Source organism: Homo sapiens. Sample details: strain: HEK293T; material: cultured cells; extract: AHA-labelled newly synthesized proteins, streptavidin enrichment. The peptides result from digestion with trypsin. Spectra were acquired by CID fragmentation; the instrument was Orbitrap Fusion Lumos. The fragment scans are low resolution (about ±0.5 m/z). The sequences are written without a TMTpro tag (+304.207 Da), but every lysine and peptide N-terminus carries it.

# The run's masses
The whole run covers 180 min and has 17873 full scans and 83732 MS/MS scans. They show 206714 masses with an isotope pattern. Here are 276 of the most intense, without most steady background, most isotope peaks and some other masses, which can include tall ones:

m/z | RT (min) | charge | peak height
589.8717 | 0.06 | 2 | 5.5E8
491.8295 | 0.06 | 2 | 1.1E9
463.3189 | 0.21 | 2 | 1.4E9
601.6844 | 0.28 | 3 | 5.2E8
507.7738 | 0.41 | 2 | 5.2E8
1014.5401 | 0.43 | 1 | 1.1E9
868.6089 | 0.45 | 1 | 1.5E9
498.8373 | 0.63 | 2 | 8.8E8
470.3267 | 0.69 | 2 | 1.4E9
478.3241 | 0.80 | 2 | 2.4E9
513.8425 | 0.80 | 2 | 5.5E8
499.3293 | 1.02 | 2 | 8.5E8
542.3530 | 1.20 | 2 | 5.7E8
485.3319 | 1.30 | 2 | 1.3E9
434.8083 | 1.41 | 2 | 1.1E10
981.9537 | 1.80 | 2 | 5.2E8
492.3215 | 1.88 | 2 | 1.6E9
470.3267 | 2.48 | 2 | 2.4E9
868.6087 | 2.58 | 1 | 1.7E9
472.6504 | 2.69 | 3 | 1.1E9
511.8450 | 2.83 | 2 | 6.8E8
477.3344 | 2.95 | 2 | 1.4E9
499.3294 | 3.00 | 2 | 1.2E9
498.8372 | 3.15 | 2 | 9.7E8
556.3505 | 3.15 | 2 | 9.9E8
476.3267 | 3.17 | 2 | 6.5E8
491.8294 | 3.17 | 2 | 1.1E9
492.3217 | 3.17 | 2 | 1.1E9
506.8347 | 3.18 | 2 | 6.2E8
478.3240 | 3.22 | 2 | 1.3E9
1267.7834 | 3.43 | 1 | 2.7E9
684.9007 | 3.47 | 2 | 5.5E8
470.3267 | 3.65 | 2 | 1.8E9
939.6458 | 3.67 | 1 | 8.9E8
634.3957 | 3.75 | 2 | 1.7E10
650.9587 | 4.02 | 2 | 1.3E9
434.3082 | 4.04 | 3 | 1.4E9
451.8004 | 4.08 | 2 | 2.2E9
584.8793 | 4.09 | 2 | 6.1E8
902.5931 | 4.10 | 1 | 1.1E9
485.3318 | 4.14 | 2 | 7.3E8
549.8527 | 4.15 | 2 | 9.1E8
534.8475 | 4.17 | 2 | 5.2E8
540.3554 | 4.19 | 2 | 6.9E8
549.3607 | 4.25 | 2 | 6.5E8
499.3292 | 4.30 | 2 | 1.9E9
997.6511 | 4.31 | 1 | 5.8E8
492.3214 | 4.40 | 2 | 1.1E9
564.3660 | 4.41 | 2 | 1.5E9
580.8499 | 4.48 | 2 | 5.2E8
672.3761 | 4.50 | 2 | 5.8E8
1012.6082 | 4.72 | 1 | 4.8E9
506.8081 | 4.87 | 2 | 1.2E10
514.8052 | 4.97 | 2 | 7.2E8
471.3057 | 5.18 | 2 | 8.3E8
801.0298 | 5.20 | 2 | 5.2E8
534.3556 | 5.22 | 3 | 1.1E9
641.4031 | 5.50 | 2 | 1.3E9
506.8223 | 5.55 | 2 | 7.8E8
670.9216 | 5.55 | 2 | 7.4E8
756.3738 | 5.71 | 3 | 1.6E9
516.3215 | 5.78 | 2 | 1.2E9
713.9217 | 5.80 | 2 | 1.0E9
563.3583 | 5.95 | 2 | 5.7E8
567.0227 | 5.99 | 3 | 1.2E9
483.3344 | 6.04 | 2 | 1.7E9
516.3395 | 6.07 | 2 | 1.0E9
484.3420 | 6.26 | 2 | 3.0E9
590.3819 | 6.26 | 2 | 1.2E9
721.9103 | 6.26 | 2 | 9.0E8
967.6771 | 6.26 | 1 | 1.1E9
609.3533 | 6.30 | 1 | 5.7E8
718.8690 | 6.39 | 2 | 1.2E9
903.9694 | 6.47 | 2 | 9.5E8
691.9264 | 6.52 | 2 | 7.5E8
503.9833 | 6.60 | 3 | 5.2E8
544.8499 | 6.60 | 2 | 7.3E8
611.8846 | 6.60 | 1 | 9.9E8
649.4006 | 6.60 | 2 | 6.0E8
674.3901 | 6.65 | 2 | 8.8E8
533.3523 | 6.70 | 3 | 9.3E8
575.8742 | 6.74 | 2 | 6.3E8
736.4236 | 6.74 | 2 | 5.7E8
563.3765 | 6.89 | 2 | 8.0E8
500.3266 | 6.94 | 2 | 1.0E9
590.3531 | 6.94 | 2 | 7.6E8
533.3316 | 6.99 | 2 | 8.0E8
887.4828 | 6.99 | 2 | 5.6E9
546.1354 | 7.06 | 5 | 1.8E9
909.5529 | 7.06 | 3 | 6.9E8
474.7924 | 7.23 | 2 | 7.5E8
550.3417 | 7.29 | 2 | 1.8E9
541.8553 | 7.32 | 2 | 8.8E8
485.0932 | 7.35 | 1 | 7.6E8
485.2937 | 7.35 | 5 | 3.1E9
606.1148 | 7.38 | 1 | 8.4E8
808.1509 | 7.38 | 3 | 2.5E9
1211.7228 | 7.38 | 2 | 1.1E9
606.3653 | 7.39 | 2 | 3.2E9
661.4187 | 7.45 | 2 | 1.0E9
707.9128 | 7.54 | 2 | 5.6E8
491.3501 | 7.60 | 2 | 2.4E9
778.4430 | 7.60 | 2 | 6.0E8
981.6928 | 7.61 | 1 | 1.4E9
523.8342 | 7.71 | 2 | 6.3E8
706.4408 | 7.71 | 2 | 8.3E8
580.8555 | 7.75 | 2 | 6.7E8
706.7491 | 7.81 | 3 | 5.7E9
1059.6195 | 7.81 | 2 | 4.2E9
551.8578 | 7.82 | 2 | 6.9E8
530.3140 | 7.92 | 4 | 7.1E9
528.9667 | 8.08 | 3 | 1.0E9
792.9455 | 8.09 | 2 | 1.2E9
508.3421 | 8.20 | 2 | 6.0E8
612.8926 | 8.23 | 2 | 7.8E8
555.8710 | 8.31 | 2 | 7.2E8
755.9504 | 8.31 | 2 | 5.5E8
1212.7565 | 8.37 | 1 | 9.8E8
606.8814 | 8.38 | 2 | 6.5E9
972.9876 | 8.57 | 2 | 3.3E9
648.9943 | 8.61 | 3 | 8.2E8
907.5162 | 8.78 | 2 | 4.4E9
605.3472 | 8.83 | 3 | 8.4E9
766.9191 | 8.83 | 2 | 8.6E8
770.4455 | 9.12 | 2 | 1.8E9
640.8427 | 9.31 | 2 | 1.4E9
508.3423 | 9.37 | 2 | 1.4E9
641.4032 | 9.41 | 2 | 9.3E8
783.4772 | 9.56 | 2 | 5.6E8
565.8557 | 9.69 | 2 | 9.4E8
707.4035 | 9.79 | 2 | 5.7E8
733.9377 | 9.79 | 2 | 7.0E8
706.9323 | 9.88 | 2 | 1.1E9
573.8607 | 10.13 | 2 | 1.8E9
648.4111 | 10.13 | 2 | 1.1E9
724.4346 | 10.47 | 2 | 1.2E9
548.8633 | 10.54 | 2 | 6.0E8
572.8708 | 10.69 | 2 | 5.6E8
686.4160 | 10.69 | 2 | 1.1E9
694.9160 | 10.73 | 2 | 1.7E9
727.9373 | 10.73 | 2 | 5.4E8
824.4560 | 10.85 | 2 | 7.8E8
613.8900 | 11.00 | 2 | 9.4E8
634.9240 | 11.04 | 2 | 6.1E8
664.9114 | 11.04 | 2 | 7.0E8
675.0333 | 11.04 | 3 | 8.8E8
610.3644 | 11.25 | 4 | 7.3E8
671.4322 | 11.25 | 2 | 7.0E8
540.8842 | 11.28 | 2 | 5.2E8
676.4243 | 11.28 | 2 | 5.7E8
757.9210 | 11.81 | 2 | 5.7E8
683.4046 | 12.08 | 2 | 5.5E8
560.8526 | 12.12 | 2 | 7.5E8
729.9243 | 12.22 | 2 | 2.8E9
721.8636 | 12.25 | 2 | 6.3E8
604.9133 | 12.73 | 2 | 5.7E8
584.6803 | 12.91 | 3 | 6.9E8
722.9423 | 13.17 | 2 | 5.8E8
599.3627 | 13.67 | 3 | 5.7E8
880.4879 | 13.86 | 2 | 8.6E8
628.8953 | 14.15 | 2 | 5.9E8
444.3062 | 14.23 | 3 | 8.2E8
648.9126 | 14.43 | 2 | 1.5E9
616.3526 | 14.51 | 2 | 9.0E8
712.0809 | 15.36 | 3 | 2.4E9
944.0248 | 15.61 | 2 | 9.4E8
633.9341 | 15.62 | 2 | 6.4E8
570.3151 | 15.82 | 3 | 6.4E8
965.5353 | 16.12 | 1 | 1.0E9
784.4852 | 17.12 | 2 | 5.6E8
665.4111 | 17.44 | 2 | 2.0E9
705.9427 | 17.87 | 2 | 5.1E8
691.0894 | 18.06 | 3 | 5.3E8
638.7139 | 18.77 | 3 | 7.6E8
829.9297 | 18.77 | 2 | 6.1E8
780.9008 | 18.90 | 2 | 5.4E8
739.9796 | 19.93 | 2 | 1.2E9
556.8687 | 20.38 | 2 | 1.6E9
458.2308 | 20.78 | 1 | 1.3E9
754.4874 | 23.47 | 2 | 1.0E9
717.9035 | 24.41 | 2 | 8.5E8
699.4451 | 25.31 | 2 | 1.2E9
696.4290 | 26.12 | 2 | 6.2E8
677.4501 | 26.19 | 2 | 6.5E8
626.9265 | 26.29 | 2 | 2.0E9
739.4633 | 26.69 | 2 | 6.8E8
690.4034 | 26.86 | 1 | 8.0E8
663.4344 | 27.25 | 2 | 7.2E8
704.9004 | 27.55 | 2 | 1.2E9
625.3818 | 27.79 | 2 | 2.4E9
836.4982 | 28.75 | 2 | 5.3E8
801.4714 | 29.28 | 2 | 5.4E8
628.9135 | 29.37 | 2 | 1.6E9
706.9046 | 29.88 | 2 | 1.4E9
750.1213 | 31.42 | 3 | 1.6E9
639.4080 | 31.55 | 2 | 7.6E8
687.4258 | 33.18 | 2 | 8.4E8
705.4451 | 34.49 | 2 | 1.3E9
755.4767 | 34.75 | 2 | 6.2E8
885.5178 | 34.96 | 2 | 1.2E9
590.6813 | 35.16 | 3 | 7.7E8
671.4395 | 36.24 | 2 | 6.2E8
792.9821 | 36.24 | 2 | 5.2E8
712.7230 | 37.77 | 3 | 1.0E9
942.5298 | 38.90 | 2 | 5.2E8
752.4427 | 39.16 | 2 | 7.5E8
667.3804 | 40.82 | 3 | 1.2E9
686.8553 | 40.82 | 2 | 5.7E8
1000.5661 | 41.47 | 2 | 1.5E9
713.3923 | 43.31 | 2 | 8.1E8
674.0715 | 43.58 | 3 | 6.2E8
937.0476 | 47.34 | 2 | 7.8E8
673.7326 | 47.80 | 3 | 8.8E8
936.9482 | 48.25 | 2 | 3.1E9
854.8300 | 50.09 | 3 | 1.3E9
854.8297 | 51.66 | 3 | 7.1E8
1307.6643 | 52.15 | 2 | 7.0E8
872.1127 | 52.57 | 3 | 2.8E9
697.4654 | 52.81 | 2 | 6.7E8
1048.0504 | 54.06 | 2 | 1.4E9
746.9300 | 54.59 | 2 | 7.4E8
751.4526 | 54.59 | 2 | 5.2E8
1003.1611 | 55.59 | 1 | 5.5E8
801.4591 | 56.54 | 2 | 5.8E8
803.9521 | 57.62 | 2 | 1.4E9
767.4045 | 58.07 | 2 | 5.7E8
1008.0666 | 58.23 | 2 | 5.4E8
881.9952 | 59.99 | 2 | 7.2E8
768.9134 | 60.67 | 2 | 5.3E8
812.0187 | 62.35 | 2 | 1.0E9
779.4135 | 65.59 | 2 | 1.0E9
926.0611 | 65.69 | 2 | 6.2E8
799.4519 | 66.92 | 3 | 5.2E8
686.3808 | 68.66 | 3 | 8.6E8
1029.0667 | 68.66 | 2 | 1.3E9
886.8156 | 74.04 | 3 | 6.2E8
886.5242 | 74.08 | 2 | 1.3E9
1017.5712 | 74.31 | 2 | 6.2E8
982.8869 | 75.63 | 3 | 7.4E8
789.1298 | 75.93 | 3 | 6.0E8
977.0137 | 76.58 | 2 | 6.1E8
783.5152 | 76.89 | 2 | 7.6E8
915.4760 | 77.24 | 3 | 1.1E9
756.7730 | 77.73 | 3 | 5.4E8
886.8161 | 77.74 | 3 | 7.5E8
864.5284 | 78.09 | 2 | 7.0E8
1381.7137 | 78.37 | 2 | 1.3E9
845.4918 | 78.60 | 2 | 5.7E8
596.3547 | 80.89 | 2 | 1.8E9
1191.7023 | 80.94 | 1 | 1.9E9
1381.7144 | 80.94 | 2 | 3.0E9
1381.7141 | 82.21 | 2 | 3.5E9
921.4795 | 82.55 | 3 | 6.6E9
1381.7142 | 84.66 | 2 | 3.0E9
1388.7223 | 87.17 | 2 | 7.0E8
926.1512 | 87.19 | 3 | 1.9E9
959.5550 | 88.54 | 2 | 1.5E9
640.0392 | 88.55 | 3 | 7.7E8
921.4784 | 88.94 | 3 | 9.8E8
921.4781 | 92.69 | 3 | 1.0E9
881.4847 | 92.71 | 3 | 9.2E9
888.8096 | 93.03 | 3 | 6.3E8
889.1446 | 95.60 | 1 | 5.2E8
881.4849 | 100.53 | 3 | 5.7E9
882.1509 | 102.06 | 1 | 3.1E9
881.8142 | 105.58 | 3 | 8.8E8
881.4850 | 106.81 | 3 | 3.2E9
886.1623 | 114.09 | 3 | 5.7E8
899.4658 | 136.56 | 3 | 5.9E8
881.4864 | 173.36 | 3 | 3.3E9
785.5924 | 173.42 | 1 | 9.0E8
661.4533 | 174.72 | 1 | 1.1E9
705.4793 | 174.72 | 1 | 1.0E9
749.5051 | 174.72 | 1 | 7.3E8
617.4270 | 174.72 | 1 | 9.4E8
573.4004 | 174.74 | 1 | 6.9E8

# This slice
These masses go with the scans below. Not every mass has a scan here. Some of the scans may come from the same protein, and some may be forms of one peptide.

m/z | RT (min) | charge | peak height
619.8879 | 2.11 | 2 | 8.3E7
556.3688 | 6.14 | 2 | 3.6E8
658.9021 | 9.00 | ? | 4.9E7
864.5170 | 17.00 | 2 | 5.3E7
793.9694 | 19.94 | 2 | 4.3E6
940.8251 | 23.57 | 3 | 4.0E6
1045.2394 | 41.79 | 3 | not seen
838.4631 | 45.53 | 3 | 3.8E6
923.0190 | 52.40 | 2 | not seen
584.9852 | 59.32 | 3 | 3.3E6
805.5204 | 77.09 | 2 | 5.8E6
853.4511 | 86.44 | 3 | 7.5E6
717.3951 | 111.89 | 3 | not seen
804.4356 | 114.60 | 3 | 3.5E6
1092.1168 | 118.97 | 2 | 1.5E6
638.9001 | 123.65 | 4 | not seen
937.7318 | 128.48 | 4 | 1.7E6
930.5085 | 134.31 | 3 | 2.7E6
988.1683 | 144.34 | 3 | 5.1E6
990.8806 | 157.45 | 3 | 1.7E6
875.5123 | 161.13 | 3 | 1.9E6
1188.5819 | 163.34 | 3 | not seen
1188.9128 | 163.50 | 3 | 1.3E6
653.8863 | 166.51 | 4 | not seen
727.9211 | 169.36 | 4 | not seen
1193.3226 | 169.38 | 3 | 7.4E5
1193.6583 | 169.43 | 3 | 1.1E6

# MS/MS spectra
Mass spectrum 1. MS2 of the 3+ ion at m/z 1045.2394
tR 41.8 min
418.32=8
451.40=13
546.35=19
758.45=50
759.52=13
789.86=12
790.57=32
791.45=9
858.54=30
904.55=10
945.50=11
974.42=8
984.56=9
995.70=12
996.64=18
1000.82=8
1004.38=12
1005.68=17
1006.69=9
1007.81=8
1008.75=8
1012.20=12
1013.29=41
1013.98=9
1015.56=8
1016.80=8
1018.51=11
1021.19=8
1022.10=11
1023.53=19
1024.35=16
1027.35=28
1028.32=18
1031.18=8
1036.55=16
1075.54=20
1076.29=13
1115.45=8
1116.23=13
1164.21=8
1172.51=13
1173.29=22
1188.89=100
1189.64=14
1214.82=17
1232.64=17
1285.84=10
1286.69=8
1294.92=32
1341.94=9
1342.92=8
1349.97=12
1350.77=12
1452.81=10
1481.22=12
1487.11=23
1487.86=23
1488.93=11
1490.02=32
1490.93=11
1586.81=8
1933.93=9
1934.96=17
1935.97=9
Interpreted peaks: 451.40 y1 +K; 790.57 y4 +PEL; 904.55 y5 +N; 1027.35 y12^2; 1075.54 y13^2 +P; 1188.89 y15^2 +PE; 1294.92 y17^2 +PD; 418.32 b1 +L; 546.35 b2 +Q; 758.45 b4 +PD; 984.56 b6 +PE; 1115.45 b14^2; 1172.51 b15^2 +N; 1349.97 y18-18^2; 1285.84 b17^2 or y17-18^2; 759.52 b4 isotope; 791.45 y4 isotope
Interpretation: LQPDPEPTEEDIEKNPELK (confidence 0.99)
Protein: Lysine-specific demethylase 5C (KDM5C, P41229)

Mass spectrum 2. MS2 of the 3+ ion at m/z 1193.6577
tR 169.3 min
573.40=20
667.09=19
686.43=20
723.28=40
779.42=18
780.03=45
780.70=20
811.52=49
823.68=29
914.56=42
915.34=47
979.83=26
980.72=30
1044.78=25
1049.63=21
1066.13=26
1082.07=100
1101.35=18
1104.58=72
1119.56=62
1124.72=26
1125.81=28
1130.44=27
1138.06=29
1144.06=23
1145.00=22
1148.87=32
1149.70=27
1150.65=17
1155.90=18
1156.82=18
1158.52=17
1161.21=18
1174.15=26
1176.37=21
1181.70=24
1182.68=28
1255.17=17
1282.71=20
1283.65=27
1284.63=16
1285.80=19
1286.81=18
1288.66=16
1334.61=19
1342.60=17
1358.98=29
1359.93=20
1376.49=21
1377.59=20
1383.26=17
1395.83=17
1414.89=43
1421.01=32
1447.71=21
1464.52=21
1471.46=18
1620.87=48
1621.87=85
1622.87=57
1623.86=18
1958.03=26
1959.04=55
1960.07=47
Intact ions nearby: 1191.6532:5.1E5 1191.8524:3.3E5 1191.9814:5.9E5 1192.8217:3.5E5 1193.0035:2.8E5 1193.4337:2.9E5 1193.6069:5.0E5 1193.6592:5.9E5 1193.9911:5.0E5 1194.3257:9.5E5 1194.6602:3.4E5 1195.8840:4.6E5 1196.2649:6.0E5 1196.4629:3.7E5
Interpreted peaks: 573.40 y5; 686.43 y6 +L; 1124.72 y10; 1181.70 y11 +G; 1282.71 y12 +T; 1395.83 y13 +L; 1620.87 y15 +PQ; 1958.03 b16; 979.83 b16^2; 1148.87 b19^2 +PQL
Interpretation: VAPEEGSDLELLSSLLPQLTGPVLELPEATR picked at isotope +1 (confidence 0.45); or VAPEEGSDLELLSSLLPQ(+0.98)LTGPVLELPEATR (confidence 0.15)
Protein: a variant or close relative of Lysine-specific demethylase 5C (KDM5C, P41229), if the peptide is right

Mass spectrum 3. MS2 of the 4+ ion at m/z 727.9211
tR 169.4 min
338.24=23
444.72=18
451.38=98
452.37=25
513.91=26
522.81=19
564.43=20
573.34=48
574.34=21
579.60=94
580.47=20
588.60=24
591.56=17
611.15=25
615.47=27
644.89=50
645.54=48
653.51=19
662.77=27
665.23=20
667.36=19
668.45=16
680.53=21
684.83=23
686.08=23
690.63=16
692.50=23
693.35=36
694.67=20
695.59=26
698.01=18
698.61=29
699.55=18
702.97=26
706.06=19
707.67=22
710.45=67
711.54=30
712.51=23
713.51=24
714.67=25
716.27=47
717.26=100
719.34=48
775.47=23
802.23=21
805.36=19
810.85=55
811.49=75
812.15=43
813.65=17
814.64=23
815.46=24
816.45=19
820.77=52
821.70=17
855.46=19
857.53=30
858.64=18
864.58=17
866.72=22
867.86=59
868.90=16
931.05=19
Interpreted peaks: 573.34 y5; 815.46 y7 +EL; 698.61 y13^2; 810.85 y15^2 +PQ; 867.86 y16^2 +L; 775.47 b4; 864.58 b13^2; 574.34 y5 isotope
Interpretation: DLELLSSLLPQLTGPVLELPEATR (confidence 0.90)
Protein: Lysine-specific demethylase 5C (KDM5C, P41229)

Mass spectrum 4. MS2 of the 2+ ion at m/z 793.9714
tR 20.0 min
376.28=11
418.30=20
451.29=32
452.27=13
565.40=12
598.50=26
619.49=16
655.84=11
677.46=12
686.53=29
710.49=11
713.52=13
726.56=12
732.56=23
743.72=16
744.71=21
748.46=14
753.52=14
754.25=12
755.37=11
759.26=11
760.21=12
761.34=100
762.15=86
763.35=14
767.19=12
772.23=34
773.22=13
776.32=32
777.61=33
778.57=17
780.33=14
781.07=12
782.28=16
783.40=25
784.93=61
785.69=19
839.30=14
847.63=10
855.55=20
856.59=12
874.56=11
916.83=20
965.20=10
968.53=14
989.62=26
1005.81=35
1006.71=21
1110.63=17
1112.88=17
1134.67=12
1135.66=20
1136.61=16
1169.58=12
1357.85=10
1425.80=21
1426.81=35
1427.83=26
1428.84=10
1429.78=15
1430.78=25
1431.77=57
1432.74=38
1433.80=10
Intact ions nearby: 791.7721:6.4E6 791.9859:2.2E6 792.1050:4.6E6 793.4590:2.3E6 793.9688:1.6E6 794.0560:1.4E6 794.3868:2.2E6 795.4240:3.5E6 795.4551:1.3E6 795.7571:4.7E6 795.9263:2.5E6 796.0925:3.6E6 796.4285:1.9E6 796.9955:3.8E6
Interpreted peaks: 451.29 y1 +K; 598.50 y2 +F; 713.52 y3 +D; 855.55 y5 +AA; 968.53 y6 +I; 619.49 b3 +SQV; 732.56 b4 +I; 874.56 b6 +AA; 989.62 b7 +D; 784.93 prec-18^2; 452.27 y1 isotope
Interpretation: SQVIAADFK (confidence 0.99)
Protein: GPI ethanolamine phosphate transferase 2, catalytic subunit (PIGG, Q5H8A4)

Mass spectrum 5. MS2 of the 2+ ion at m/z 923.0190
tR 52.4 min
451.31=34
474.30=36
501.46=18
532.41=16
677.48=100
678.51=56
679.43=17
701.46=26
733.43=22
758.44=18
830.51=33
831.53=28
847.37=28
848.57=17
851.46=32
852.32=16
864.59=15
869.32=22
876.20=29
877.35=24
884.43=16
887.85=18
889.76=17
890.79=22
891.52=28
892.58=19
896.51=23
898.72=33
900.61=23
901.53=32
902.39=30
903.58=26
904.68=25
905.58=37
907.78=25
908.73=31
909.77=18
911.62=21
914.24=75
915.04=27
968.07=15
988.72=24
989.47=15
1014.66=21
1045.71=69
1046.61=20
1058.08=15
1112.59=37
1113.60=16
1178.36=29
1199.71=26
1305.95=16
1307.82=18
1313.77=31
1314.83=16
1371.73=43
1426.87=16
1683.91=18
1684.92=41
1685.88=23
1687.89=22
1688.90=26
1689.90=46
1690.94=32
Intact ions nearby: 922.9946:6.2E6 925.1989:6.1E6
Interpreted peaks: 474.30 y4; 831.53 y7 +LED; 1112.59 y10 +PAL; 1199.71 y11 +S; 1313.77 y12 +N; 1426.87 y13 +L; 532.41 b2 +NL; 733.43 b4 +NS; 830.51 b5 +P; 901.53 b6 +A; 1014.66 b7 +L; 1371.73 b10 +LED; 701.46 y6-17; 884.43 b6-17; 914.24 prec-18^2; 1113.60 y10 isotope; 1314.83 y12 isotope
Interpretation: NLNSPALLEDSVIR (confidence 0.99)
Protein: GPI ethanolamine phosphate transferase 2, catalytic subunit (PIGG, Q5H8A4)

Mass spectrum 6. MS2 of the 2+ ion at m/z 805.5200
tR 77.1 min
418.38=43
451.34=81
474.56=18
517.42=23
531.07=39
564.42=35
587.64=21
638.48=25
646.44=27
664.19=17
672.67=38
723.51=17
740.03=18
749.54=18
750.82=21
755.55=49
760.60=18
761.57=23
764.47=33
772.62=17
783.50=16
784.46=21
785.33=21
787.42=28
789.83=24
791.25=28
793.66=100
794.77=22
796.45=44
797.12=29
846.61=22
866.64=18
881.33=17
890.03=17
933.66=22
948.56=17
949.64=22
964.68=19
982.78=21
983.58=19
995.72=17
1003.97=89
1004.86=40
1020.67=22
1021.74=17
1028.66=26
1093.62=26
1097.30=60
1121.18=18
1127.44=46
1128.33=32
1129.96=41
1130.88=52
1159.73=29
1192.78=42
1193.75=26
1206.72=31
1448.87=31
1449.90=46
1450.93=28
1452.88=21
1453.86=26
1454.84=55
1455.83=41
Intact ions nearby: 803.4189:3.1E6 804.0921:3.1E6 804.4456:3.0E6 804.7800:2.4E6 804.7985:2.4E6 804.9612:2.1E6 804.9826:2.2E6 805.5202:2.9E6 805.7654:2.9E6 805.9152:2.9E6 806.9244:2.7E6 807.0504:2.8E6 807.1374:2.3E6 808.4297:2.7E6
Interpreted peaks: 451.34 y1 +K; 564.42 y2 +L; 764.47 y4 +SL; 964.68 y6 +SL; 1093.62 y7 +E; 1192.78 y8 +V; 418.38 b1 +I; 517.42 b2 +V; 646.44 b3 +E; 846.61 b5 +SL; 933.66 b6 +S; 1159.73 b8 +LL; 1028.66 b7-18; 796.45 prec-18^2; 1193.75 y8 isotope
Interpretation: IVESLSLLK (confidence 0.99)
Protein: Dynamin-like GTPase OPA1, mitochondrial (OPA1, O60313)

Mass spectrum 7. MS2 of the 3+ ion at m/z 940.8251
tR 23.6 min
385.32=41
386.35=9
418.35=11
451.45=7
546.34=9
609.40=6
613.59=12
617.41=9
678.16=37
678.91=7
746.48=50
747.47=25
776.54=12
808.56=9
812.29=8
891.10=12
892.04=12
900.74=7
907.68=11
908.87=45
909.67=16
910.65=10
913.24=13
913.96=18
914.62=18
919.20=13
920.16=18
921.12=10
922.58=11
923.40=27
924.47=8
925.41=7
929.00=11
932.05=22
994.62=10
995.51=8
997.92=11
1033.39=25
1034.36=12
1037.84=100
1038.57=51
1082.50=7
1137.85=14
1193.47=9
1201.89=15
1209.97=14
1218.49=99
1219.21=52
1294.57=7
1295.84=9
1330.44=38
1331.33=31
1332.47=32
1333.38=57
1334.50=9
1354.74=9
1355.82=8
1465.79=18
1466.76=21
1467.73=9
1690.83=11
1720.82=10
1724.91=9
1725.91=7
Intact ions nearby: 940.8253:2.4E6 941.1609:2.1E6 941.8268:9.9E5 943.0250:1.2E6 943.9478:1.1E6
Interpreted peaks: 385.32 y3 +PLR; 994.62 y10; 1466.76 y14; 1724.91 y16 +EE; 1037.84 y19^2 +PRP; 418.35 b1 +L; 546.34 b2 +Q; 617.41 b3 +A; 746.48 b4 +E; 613.59 b8^2; 1354.74 b9 +E; 678.16 b9^2; 913.96 b13^2; 997.92 b15^2 +PA; 1033.39 b16^2 +A; 1082.50 b17^2 +P; 1218.49 b20^2 +ASD; 808.56 y8-18; 386.35 y3 isotope; 747.47 b4 isotope; 995.51 y10 isotope; 1355.82 b9 isotope; 1467.73 y14 isotope; 1725.91 y16 isotope
Interpretation: LQAEPRPEEPPN(+0.98)YPAAPASDPLR (confidence 0.60); or LQAEPRPEEPPNYPAAPASDPLR picked at isotope +1 (confidence 0.15); or LQAEPR(+0.98)PEEPPNYPAAPASDPLR (confidence 0.10)
Protein: Lysine-specific demethylase 5C (KDM5C, P41229), if the peptide is right

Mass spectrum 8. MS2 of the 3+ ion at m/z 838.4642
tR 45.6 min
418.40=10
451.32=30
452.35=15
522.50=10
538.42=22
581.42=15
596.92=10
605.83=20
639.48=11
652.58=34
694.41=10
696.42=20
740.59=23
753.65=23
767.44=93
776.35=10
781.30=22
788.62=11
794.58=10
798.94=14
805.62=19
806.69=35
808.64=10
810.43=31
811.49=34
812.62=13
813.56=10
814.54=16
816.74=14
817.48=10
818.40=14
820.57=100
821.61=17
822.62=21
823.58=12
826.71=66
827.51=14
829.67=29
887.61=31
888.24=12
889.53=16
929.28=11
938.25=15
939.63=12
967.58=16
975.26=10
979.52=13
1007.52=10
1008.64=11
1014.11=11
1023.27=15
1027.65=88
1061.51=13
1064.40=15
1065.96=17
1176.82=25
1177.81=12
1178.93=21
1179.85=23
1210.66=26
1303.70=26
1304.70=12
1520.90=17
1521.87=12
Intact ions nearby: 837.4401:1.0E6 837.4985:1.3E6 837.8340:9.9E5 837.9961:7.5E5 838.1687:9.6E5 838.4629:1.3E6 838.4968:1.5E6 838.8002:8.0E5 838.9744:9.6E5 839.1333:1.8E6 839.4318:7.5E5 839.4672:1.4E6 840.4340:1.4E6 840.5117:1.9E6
Interpreted peaks: 451.32 y1 +K; 538.42 y2 +S; 639.48 y3 +T; 740.59 y4 +T; 811.49 y5 +A; 939.63 y6 +Q; 1210.66 y9 +PSS; 605.83 y9^2; 418.40 b1 +L; 776.35 b4 +AWT; 889.53 b5 +L; 1061.51 b7 +TA; 1303.70 b9 +NQ; 652.58 b9^2; 887.61 b14^2; 938.25 b15^2 +T; 979.52 b16-18^2; 1023.27 b17-18^2; 812.62 y5 isotope; 1304.70 b9 isotope
Interpretation: LAWTLTANQPSSQATTSK (confidence 0.99)
Protein: Gamma-tubulin complex component 3 (TUBGCP3, Q96CW5)

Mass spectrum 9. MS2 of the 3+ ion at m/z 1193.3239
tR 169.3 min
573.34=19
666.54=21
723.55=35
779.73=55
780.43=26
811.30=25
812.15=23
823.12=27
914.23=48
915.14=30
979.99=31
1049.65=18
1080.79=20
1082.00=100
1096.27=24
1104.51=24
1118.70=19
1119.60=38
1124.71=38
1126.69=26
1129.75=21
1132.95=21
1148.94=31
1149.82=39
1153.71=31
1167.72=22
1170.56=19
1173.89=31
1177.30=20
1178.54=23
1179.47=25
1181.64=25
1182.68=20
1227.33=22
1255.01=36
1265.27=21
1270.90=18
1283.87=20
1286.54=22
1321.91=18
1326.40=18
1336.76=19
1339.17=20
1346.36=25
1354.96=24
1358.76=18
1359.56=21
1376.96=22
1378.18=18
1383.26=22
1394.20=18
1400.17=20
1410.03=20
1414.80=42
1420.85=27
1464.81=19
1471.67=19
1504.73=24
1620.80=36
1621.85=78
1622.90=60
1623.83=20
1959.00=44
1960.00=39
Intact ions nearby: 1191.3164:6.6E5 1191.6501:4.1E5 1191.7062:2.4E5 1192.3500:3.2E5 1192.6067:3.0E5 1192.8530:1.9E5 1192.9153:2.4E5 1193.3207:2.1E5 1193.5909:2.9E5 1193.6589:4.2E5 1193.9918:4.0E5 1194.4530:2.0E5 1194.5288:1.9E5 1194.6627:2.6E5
Interpreted peaks: 573.34 y5; 1124.71 y10; 1181.64 y11 +G; 1620.80 y15; 811.30 y15^2; 1346.36 y25^2; 666.54 b10^2; 823.12 b13^2 +LLS; 979.99 b16^2 +SLL; 1148.94 b19^2 +PQL; 914.23 b15-18^2; 1182.68 y11 isotope
Interpretation: VAPEEGSDLELLSSLLPQLTGPVLELPEATR (confidence 0.60)
Protein: a variant or close relative of Lysine-specific demethylase 5C (KDM5C, P41229), if the peptide is right

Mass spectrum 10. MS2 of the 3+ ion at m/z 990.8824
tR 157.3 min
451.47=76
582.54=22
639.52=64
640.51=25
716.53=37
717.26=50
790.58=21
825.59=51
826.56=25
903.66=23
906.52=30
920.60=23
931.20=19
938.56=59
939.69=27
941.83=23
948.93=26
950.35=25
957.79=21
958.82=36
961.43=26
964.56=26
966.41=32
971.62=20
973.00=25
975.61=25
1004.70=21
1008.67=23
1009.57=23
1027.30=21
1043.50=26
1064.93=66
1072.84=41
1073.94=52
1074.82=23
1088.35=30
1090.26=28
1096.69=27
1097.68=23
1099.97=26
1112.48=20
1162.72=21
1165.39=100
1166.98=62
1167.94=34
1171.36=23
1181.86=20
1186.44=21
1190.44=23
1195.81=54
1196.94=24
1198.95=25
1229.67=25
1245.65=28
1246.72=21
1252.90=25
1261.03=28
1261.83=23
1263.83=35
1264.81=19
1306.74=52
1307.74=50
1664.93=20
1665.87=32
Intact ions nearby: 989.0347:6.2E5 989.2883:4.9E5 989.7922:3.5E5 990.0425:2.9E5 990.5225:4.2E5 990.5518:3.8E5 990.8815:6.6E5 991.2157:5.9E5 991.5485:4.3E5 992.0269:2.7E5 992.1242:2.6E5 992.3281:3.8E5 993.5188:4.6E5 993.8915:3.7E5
Interpreted peaks: 451.47 y1 +K; 582.54 y2 +M; 639.52 y3 +G; 825.59 y4 +W; 938.56 y5 +L; 1096.69 y7 +SA; 1306.74 y9 +PL; 790.58 b5; 903.66 b6 +L; 1004.70 b7 +T; 1162.72 b9 +SA; 1263.83 b10 +T; 1664.93 b13 +WSQ; 1073.94 b18^2; 1166.98 b19^2 +W; 1261.03 b21^2 +GM; 920.60 y5-18; 716.53 b11-18^2; 1064.93 b18-18^2; 1186.44 b20-18^2; 640.51 y3 isotope; 826.56 y4 isotope; 939.69 y5 isotope; 1097.68 y7 isotope; 1264.81 b10 isotope; 1307.74 y9 isotope
Interpretation: DGSLLLTSATWSQPLSALWGMK (confidence 0.99)
Protein: DDB1- and CUL4-associated factor 1 (DCAF1, Q9Y4B6)

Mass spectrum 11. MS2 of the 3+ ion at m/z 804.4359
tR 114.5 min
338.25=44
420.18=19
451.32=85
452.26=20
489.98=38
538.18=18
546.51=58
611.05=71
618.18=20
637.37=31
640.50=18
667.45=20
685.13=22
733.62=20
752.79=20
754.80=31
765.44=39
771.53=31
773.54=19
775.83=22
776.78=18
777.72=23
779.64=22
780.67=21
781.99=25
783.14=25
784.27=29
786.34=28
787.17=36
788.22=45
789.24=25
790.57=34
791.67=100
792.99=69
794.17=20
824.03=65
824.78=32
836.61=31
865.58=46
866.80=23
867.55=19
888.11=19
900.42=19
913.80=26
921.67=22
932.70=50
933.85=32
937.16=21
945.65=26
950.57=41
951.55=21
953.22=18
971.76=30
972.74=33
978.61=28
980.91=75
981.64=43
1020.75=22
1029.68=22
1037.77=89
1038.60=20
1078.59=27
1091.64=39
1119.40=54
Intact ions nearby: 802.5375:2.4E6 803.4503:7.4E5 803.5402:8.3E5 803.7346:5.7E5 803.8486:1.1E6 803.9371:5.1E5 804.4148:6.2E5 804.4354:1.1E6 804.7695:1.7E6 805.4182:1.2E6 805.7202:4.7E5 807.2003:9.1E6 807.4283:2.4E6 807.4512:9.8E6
Interpreted peaks: 338.25 y2 +YR; 451.32 y3 +I; 637.37 y5 +DA; 765.44 y6 +Q; 836.61 y7 +A; 950.57 y8 +N; 1078.59 y9 +Q; 865.58 b5; 978.61 b6 +I; 1091.64 b7 +I; 667.45 b9^2 +EL; 824.03 b12^2 +QNA; 888.11 b13^2 +Q; 945.65 b14^2 +D; 980.91 b15^2 +A; 1037.77 b16^2 +I; 1119.40 b17^2 +Y; 779.64 b11-18^2; 452.26 y3 isotope; 951.55 y8 isotope
Interpretation: AVFDQIIELQNAQDAIYR (confidence 0.99)
Protein: Gamma-tubulin complex component 3 (TUBGCP3, Q96CW5)

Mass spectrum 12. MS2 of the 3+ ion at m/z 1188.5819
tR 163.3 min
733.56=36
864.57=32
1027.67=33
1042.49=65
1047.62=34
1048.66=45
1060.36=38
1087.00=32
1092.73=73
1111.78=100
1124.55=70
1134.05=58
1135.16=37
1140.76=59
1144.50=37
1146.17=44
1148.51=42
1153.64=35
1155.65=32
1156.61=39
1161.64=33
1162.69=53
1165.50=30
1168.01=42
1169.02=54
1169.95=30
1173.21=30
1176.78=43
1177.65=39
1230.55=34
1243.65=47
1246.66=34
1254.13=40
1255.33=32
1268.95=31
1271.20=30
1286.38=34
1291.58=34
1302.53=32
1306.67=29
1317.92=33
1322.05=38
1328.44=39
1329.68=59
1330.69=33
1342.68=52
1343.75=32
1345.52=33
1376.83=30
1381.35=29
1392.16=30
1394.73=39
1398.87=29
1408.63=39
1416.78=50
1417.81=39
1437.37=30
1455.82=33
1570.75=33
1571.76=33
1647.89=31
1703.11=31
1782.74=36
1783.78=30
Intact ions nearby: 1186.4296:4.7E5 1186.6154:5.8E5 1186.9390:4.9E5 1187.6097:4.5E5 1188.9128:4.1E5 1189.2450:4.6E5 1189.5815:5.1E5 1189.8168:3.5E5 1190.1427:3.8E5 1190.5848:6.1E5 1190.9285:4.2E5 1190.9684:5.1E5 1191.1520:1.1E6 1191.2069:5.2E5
Interpreted peaks: 1230.55 y10; 1416.78 y12 +DA; 1111.78 y19^2; 733.56 b4; 864.57 b5 +M; 1027.67 b6 +Y; 1243.65 b8 +SE; 1342.68 b9 +V; 1455.82 b10 +L; 1570.75 b11 +D; 1168.01 b18^2; 1398.87 y12-18; 1343.75 b9 isotope; 1417.81 y12 isotope; 1571.76 b11 isotope
Interpretation: SLIDMYSEVLDVLSDYDASYNTQDHLPR (confidence 0.90)
Protein: Dynamin-like GTPase OPA1, mitochondrial (OPA1, O60313)

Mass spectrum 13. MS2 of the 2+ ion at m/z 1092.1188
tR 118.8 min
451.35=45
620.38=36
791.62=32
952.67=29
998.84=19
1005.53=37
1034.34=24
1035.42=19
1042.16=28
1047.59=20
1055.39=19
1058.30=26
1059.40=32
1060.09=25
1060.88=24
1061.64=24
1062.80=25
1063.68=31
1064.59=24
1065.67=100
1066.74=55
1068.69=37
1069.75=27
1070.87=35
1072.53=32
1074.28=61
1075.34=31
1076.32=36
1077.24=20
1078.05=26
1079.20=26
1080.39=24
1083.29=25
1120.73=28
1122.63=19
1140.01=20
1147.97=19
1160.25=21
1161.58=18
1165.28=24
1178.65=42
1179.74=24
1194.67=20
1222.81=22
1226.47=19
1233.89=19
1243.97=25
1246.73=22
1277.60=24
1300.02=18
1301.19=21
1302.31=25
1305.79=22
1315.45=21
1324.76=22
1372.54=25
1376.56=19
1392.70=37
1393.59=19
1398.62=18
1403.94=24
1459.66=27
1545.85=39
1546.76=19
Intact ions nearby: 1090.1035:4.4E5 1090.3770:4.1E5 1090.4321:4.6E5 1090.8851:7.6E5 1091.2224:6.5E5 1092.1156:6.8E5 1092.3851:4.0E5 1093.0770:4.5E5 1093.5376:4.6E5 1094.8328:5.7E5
Interpreted peaks: 451.35 y1 +K; 791.62 y4 +LLN; 1005.53 y6 +VD; 1120.73 y7 +D; 1233.89 y8 +I; 620.38 b3 +SLD; 1063.68 b6 +W(+15.99)QI; 1178.65 b7 +D; 1277.60 b8 +V; 1392.70 b9 +D; 1161.58 b7-17; 1083.29 prec-18^2; 1064.59 b6 isotope; 1179.74 b7 isotope; 1393.59 b9 isotope
Interpretation: SLDW(+15.99)QIDVDLLNK (confidence 0.60)
Protein: 26S proteasome non-ATPase regulatory subunit 6 (PSMD6, Q15008), if the peptide is right

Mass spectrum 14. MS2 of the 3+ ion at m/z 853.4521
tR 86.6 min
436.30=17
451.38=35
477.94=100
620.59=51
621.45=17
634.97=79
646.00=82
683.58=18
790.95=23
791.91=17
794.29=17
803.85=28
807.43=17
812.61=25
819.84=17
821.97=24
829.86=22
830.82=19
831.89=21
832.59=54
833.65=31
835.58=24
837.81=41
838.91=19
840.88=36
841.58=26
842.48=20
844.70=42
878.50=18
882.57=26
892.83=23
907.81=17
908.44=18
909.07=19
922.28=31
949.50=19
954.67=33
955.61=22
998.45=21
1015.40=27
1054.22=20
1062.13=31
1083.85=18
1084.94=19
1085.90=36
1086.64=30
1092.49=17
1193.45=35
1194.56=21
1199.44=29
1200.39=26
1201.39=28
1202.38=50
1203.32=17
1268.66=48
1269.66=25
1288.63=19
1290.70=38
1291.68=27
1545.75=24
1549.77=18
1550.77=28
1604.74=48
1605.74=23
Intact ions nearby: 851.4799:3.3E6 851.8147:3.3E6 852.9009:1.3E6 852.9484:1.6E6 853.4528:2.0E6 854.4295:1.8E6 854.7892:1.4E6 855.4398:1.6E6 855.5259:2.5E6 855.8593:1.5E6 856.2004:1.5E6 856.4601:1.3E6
Interpreted peaks: 436.30 y3 +NFR; 878.50 y7; 949.50 y8 +A; 1193.45 y10 +PF; 1290.70 y11 +P; 646.00 y11^2; 1604.74 y13 +WQ; 954.67 b6; 477.94 b6^2; 1268.66 b8 +WQ; 634.97 b8^2; 683.58 b9^2 +P; 840.88 b12^2 +PFA; 1062.13 b16^2; 831.89 b12-18^2; 955.61 b6 isotope; 1194.56 y10 isotope; 1269.66 b8 isotope; 1291.68 y11 isotope; 1605.74 y13 isotope
Interpretation: IRPPADWQPPFAVEVDNFR (confidence 0.90)
Protein: Lysine-specific demethylase 5C (KDM5C, P41229) (or a close relative)

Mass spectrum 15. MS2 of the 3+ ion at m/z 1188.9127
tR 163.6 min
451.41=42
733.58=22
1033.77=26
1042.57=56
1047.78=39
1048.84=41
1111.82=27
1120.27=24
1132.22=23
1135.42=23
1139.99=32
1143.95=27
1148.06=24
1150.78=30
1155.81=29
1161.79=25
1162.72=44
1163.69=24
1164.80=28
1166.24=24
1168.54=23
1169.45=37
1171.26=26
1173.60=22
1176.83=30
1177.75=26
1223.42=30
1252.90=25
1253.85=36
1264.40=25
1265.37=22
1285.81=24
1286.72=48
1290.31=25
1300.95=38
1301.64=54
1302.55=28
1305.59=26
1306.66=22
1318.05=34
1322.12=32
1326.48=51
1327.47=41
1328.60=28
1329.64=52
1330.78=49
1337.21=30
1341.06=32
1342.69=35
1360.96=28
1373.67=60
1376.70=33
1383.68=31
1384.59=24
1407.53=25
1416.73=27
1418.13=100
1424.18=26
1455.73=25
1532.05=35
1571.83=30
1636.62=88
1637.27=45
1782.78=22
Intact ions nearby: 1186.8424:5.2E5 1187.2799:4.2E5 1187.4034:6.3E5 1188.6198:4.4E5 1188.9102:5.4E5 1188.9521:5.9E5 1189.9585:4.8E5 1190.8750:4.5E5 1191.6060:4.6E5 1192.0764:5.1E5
Interpreted peaks: 1301.64 y11; 1416.73 y12 +D; 1111.82 y19^2; 733.58 b4; 1342.69 b9; 1455.73 b10 +L; 1782.78 b13 +DVL; 1132.22 b17^2; 1302.55 y11 isotope
Interpretation: SLIDMYSEVLDVLSDYDASYNTQDHLPR picked at isotope +1 (confidence 0.30); or SLIDMYSEVLDVLSDYDASYNTQ(+0.98)DHLPR (confidence 0.05)
Protein: Dynamin-like GTPase OPA1, mitochondrial (OPA1, O60313), if the peptide is right

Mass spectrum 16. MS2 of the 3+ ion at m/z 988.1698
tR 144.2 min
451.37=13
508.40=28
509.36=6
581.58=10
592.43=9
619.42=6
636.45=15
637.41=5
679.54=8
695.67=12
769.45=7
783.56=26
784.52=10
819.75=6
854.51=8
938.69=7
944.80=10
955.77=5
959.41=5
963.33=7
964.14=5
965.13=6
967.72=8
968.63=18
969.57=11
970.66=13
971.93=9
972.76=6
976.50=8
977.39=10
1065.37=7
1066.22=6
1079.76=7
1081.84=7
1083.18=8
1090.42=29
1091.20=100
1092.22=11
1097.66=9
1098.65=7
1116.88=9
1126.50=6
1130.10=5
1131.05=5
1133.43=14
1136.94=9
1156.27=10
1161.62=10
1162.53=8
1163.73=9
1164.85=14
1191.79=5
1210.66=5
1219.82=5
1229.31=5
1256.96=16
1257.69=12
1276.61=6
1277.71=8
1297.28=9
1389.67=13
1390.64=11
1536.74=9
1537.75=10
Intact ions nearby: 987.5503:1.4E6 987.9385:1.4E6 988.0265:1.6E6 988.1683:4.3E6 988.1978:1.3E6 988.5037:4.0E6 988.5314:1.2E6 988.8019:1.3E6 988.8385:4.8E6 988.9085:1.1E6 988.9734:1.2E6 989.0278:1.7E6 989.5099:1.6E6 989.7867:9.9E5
Interpreted peaks: 451.37 y1 +K; 508.40 y2 +G; 636.45 y3 +Q; 783.56 y4 +F; 854.51 y5 +A; 968.63 y6 +N; 1097.66 y7 +E; 1210.66 y8 +L; 592.43 b3 +SAE; 679.54 b4 +S; 1161.62 b9; 581.58 b9^2; 1276.61 b10 +D; 1389.67 b11 +L; 695.67 b11^2; 1536.74 b12 +F; 1256.96 b21^2; 619.42 y3-17; 1090.42 b18^2 or b8; 509.36 y2 isotope; 637.41 y3 isotope; 784.52 y4 isotope; 969.57 y6 isotope; 1098.65 y7 isotope; 1162.53 b9 isotope; 1390.64 b11 isotope; 1537.75 b12 isotope
Interpretation: SAESPQDAADLFTDLENAFQGK (confidence 0.99)
Protein: Gamma-tubulin complex component 3 (TUBGCP3, Q96CW5)

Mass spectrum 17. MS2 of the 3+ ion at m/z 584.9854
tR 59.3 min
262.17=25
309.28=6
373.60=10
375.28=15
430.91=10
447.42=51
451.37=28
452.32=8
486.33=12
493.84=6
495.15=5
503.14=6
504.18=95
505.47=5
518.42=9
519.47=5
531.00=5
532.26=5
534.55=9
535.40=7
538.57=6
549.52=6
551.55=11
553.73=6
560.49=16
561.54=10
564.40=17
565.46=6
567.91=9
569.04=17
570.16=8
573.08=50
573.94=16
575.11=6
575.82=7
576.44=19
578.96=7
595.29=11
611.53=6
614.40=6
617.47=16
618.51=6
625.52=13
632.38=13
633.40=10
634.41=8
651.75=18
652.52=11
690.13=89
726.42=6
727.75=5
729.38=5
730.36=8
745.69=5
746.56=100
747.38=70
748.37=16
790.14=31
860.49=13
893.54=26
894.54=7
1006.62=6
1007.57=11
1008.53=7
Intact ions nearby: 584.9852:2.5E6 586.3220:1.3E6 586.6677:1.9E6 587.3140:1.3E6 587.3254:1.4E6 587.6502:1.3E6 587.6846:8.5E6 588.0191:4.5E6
Interpreted peaks: 262.17 y2 +SR; 375.28 y3 +L; 632.38 y5 +QE; 860.49 y7 +ID; 430.91 y7^2; 1007.57 y8 +F; 569.04 y9^2 +E; 518.42 b3 +GVG; 617.47 b4 +V; 893.54 b6 +EF; 447.42 b6^2; 1006.62 b7 +I; 625.52 b9^2 +DQ; 690.13 b10^2 +E; 790.14 b12^2 +LS; 486.33 y4-18; 614.40 y5-18; 730.36 y6-17; 746.56 b11^2 or b5; 894.54 b6 isotope; 1008.53 y8 isotope
Interpretation: GVGVEFIDQELSR (confidence 0.99)
Protein: 26S proteasome non-ATPase regulatory subunit 6 (PSMD6, Q15008)

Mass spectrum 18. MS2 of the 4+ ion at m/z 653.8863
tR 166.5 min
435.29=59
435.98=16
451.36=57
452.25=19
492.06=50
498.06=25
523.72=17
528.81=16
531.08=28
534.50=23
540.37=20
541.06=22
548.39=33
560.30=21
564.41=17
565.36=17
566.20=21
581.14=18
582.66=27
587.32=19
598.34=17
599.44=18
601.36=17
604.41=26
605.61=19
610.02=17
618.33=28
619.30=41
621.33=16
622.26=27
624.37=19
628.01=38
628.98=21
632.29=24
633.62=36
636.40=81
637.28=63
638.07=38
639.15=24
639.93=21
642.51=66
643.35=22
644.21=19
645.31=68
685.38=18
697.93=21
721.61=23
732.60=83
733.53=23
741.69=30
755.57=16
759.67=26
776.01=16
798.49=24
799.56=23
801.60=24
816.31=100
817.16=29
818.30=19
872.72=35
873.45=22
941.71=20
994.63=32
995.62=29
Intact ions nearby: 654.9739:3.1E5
Interpreted peaks: 451.36 y3 +LYR; 598.34 y4 +F; 685.38 y5 +S; 798.49 y6 +L; 994.63 y8 +PV; 610.02 y10^2 +SH; 759.67 y13^2 +SLV; 816.31 y14^2 +L; 872.72 y15^2 +I; 628.01 y16^3 +H; 604.41 b3 +SLV; 732.60 b4 +Q; 435.29 b5^2 +H; 492.06 b6^2 +I; 548.39 b7^2 +L; 741.69 b11^2; 452.25 y3 isotope; 733.53 b4 isotope
Interpretation: SLVQHILSLVSHPVLSFLYR (confidence 0.99)
Protein: Gamma-tubulin complex component 3 (TUBGCP3, Q96CW5)

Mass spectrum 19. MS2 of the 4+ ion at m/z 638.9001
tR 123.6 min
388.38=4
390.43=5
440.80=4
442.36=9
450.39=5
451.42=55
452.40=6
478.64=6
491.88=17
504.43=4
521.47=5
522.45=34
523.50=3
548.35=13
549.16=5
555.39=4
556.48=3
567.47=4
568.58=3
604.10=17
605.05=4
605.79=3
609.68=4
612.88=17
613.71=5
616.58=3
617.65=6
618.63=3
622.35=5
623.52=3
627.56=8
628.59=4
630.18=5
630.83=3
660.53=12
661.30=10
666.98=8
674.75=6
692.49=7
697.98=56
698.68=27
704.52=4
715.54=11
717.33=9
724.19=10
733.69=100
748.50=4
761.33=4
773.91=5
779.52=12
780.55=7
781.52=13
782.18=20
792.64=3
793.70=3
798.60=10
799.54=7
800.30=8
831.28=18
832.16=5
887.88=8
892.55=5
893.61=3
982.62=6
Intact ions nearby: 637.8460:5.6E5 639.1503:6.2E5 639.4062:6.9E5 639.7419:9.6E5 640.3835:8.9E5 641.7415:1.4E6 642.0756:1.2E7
Interpreted peaks: 442.36 y4; 555.39 y5 +L; 779.52 y7 +HS; 892.55 y8 +L; 773.91 y14^2; 604.10 b6^2; 660.53 b7^2 +I; 781.52 b9^2 +LE; 831.28 b10^2 +V; 887.88 b11^2 +L; 666.98 b13^3 +HS; 717.33 y17^3 or b8^2; 780.55 y7 isotope; 893.61 y8 isotope
Interpretation: VIKGAEILEVLHSLPAVR (confidence 0.99)
Protein: 26S proteasome non-ATPase regulatory subunit 6 (PSMD6, Q15008)

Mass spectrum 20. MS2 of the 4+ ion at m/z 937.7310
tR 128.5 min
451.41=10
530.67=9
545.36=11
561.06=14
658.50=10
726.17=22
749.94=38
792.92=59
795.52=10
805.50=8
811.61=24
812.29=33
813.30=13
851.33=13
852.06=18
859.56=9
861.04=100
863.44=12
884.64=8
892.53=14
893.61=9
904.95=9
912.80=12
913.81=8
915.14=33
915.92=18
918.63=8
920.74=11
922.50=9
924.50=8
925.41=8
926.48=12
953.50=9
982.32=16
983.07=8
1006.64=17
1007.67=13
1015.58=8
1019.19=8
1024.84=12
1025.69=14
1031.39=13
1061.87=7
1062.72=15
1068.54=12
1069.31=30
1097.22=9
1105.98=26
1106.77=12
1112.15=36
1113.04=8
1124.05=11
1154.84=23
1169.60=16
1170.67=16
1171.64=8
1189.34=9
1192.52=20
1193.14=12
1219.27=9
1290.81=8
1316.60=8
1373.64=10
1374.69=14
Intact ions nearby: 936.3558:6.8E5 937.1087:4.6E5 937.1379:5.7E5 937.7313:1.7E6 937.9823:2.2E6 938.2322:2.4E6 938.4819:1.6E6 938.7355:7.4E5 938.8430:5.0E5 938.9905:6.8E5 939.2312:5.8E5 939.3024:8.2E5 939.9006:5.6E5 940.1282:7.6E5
Interpreted peaks: 545.36 y4; 658.50 y5 +L; 805.50 y6 +F; 892.53 y7 +S; 1006.64 y8 +N; 1169.60 y9 +Y; 1316.60 y10 +F; 1373.64 y11 +G; 561.06 b5^2; 915.14 b19^3 or y23^3; 893.61 y7 isotope; 1007.67 y8 isotope
Interpretation: GNKPDFHLAMPTEQAEGFYNSFLEQLR (confidence 0.99)
Protein: D-aminoacyl-tRNA deacylase 1 (DTD1, Q8TEA8)

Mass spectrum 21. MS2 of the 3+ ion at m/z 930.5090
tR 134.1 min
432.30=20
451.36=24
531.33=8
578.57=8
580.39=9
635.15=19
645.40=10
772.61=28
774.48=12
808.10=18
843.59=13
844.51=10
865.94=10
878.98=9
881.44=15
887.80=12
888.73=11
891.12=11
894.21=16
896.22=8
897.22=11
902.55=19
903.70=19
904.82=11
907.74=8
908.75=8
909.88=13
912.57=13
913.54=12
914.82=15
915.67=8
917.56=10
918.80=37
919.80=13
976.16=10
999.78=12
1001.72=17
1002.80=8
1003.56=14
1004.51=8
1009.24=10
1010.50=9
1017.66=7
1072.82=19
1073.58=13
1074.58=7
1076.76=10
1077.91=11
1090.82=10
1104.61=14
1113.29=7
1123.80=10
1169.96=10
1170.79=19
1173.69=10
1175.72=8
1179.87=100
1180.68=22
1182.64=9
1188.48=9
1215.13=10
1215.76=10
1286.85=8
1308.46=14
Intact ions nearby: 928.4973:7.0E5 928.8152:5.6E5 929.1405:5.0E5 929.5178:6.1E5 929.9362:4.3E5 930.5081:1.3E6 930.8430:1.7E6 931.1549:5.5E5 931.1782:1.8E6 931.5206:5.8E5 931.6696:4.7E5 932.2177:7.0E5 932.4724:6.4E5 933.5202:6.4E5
Interpreted peaks: 432.30 y3 +AWR; 531.33 y4 +V; 645.40 y5 +N; 774.48 y6 +E; 902.55 y7 +Q; 1003.56 y8 +T; 1104.61 y9 +T; 1175.72 y10 +A; 1001.72 b6; 1072.82 b7 +A; 1173.69 b8 +T; 1286.85 b9 +L; 772.61 b11^2 +QE; 808.10 b12^2 +A; 843.59 b13^2 +A; 894.21 b14^2 +T; 1179.87 b19^2; 1308.46 b21^2 +AW; 1002.80 b6 isotope; 1004.51 y8 isotope
Interpretation: TQQLLLATLQEAATTQENVAWR (confidence 0.99)
Protein: Ubiquinol-cytochrome-c reductase complex assembly factor 3 (UQCC3, Q6UW78)

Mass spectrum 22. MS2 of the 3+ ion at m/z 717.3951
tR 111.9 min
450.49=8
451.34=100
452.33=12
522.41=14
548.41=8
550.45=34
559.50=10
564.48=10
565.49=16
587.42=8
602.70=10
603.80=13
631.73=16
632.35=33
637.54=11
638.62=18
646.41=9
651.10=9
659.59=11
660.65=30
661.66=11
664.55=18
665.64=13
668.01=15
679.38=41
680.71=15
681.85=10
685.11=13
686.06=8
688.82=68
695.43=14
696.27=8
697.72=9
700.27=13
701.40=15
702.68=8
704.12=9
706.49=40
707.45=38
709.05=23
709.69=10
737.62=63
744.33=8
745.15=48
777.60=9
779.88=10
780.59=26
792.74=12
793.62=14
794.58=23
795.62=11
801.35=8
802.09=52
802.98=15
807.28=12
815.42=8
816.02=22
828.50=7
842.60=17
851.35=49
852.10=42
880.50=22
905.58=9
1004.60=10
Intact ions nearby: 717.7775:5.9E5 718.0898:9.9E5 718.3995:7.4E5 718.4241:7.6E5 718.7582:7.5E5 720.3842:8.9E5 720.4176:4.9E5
Interpreted peaks: no assignments
Interpretation: unknown

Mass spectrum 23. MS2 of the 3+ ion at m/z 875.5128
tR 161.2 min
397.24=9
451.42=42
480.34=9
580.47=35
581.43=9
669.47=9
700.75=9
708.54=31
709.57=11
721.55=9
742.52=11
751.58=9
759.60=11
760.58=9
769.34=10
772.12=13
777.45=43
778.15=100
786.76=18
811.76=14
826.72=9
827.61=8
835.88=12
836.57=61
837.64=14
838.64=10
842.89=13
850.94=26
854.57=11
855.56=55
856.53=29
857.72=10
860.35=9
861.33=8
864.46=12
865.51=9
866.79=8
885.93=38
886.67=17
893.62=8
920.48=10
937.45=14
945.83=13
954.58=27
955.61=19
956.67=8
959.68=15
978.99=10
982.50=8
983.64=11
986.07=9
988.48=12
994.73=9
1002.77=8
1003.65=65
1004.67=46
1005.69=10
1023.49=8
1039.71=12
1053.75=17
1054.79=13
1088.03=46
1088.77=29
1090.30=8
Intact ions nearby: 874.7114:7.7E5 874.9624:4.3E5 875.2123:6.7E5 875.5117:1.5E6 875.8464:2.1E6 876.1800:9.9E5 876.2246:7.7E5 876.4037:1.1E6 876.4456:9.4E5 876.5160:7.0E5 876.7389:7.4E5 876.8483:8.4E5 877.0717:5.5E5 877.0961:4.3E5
Interpreted peaks: 451.42 y1 +K; 580.47 y2 +E; 708.54 y3 +Q; 855.56 y4 +F; 954.58 y5 +V; 1053.75 y6 +V; 811.76 y12^2; 759.60 b4; 1003.65 b6 +IM; 700.75 b10^2; 786.76 b12^2 +TA; 885.93 b14^2 +VV; 1088.03 b17^2 +FQE; 777.45 b12-18^2; 581.43 y2 isotope; 709.57 y3 isotope; 856.53 y4 isotope; 955.61 y5 isotope; 1004.67 b6 isotope; 1054.79 y6 isotope
Interpretation: LLLDIMPGLETAVVFQEK (confidence 0.90)
Protein: DDB1- and CUL4-associated factor 1 (DCAF1, Q9Y4B6)

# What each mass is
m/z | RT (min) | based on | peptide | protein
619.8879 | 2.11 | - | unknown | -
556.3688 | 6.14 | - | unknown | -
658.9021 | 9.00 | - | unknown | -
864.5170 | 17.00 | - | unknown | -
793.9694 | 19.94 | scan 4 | SQVIAADFK | PIGG
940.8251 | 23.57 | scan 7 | LQAEPRPEEPPN(+0.98)YPAAPASDPLR (uncertain) | KDM5C, if the peptide is right
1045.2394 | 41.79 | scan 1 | LQPDPEPTEEDIEKNPELK | KDM5C
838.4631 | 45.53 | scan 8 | LAWTLTANQPSSQATTSK | TUBGCP3
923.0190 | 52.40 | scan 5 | NLNSPALLEDSVIR | PIGG
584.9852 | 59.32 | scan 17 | GVGVEFIDQELSR | PSMD6
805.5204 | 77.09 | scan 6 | IVESLSLLK | OPA1
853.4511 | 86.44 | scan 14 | IRPPADWQPPFAVEVDNFR | KDM5C (or a close relative)
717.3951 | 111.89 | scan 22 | unknown | -
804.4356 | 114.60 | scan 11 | AVFDQIIELQNAQDAIYR | TUBGCP3
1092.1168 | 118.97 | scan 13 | SLDW(+15.99)QIDVDLLNK (uncertain) | PSMD6, if the peptide is right
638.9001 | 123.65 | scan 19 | VIKGAEILEVLHSLPAVR | PSMD6
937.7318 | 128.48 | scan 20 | GNKPDFHLAMPTEQAEGFYNSFLEQLR | DTD1
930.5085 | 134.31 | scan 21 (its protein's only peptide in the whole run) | TQQLLLATLQEAATTQENVAWR | UQCC3 (rests on one peptide)
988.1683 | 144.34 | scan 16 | SAESPQDAADLFTDLENAFQGK | TUBGCP3
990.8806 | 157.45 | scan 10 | DGSLLLTSATWSQPLSALWGMK | DCAF1
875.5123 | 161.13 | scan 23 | LLLDIMPGLETAVVFQEK | DCAF1
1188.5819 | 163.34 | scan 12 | SLIDMYSEVLDVLSDYDASYNTQDHLPR | OPA1
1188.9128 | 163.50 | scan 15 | SLIDMYSEVLDVLSDYDASYNTQDHLPR picked at isotope +1 (only a guess) | OPA1, if the peptide is right
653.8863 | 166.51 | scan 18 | SLVQHILSLVSHPVLSFLYR | TUBGCP3
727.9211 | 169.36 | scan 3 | DLELLSSLLPQLTGPVLELPEATR | KDM5C
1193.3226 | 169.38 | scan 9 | VAPEEGSDLELLSSLLPQLTGPVLELPEATR (uncertain) | a variant or close relative of KDM5C, if the peptide is right
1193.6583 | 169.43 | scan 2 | VAPEEGSDLELLSSLLPQLTGPVLELPEATR picked at isotope +1 (only a guess) | a variant or close relative of KDM5C, if the peptide is right

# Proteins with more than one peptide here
- Scans 1, 3 and 14: 3 peptides of Lysine-specific demethylase 5C (KDM5C, P41229). These scans cover residues 46-64, 216-234 and 1373-1396 of its 1560 residues. 1 of the peptides could also come from a close relative. Scans 2, 7 and 9 may belong here too.
- Scans 4 and 5: 2 peptides of GPI ethanolamine phosphate transferase 2, catalytic subunit (PIGG, Q5H8A4). These scans cover residues 136-149 and 780-788 of its 983 residues.
- Scans 6 and 12: 2 peptides of Dynamin-like GTPase OPA1, mitochondrial (OPA1, O60313). These scans cover residues 172-180 and 263-290 of its 960 residues. Scan 15 may belong here too.
- Scans 8, 11, 16 and 18: 4 peptides of Gamma-tubulin complex component 3 (TUBGCP3, Q96CW5). These scans cover residues 203-220, 413-432, 512-533 and 777-794 of its 907 residues.
- Scans 10 and 23: 2 peptides of DDB1- and CUL4-associated factor 1 (DCAF1, Q9Y4B6). These scans cover residues 108-125 and 1146-1167 of its 1507 residues.
- Scans 17 and 19: 2 peptides of 26S proteasome non-ATPase regulatory subunit 6 (PSMD6, Q15008). These scans cover residues 240-257 and 324-336 of its 389 residues. Scan 13 may belong here too.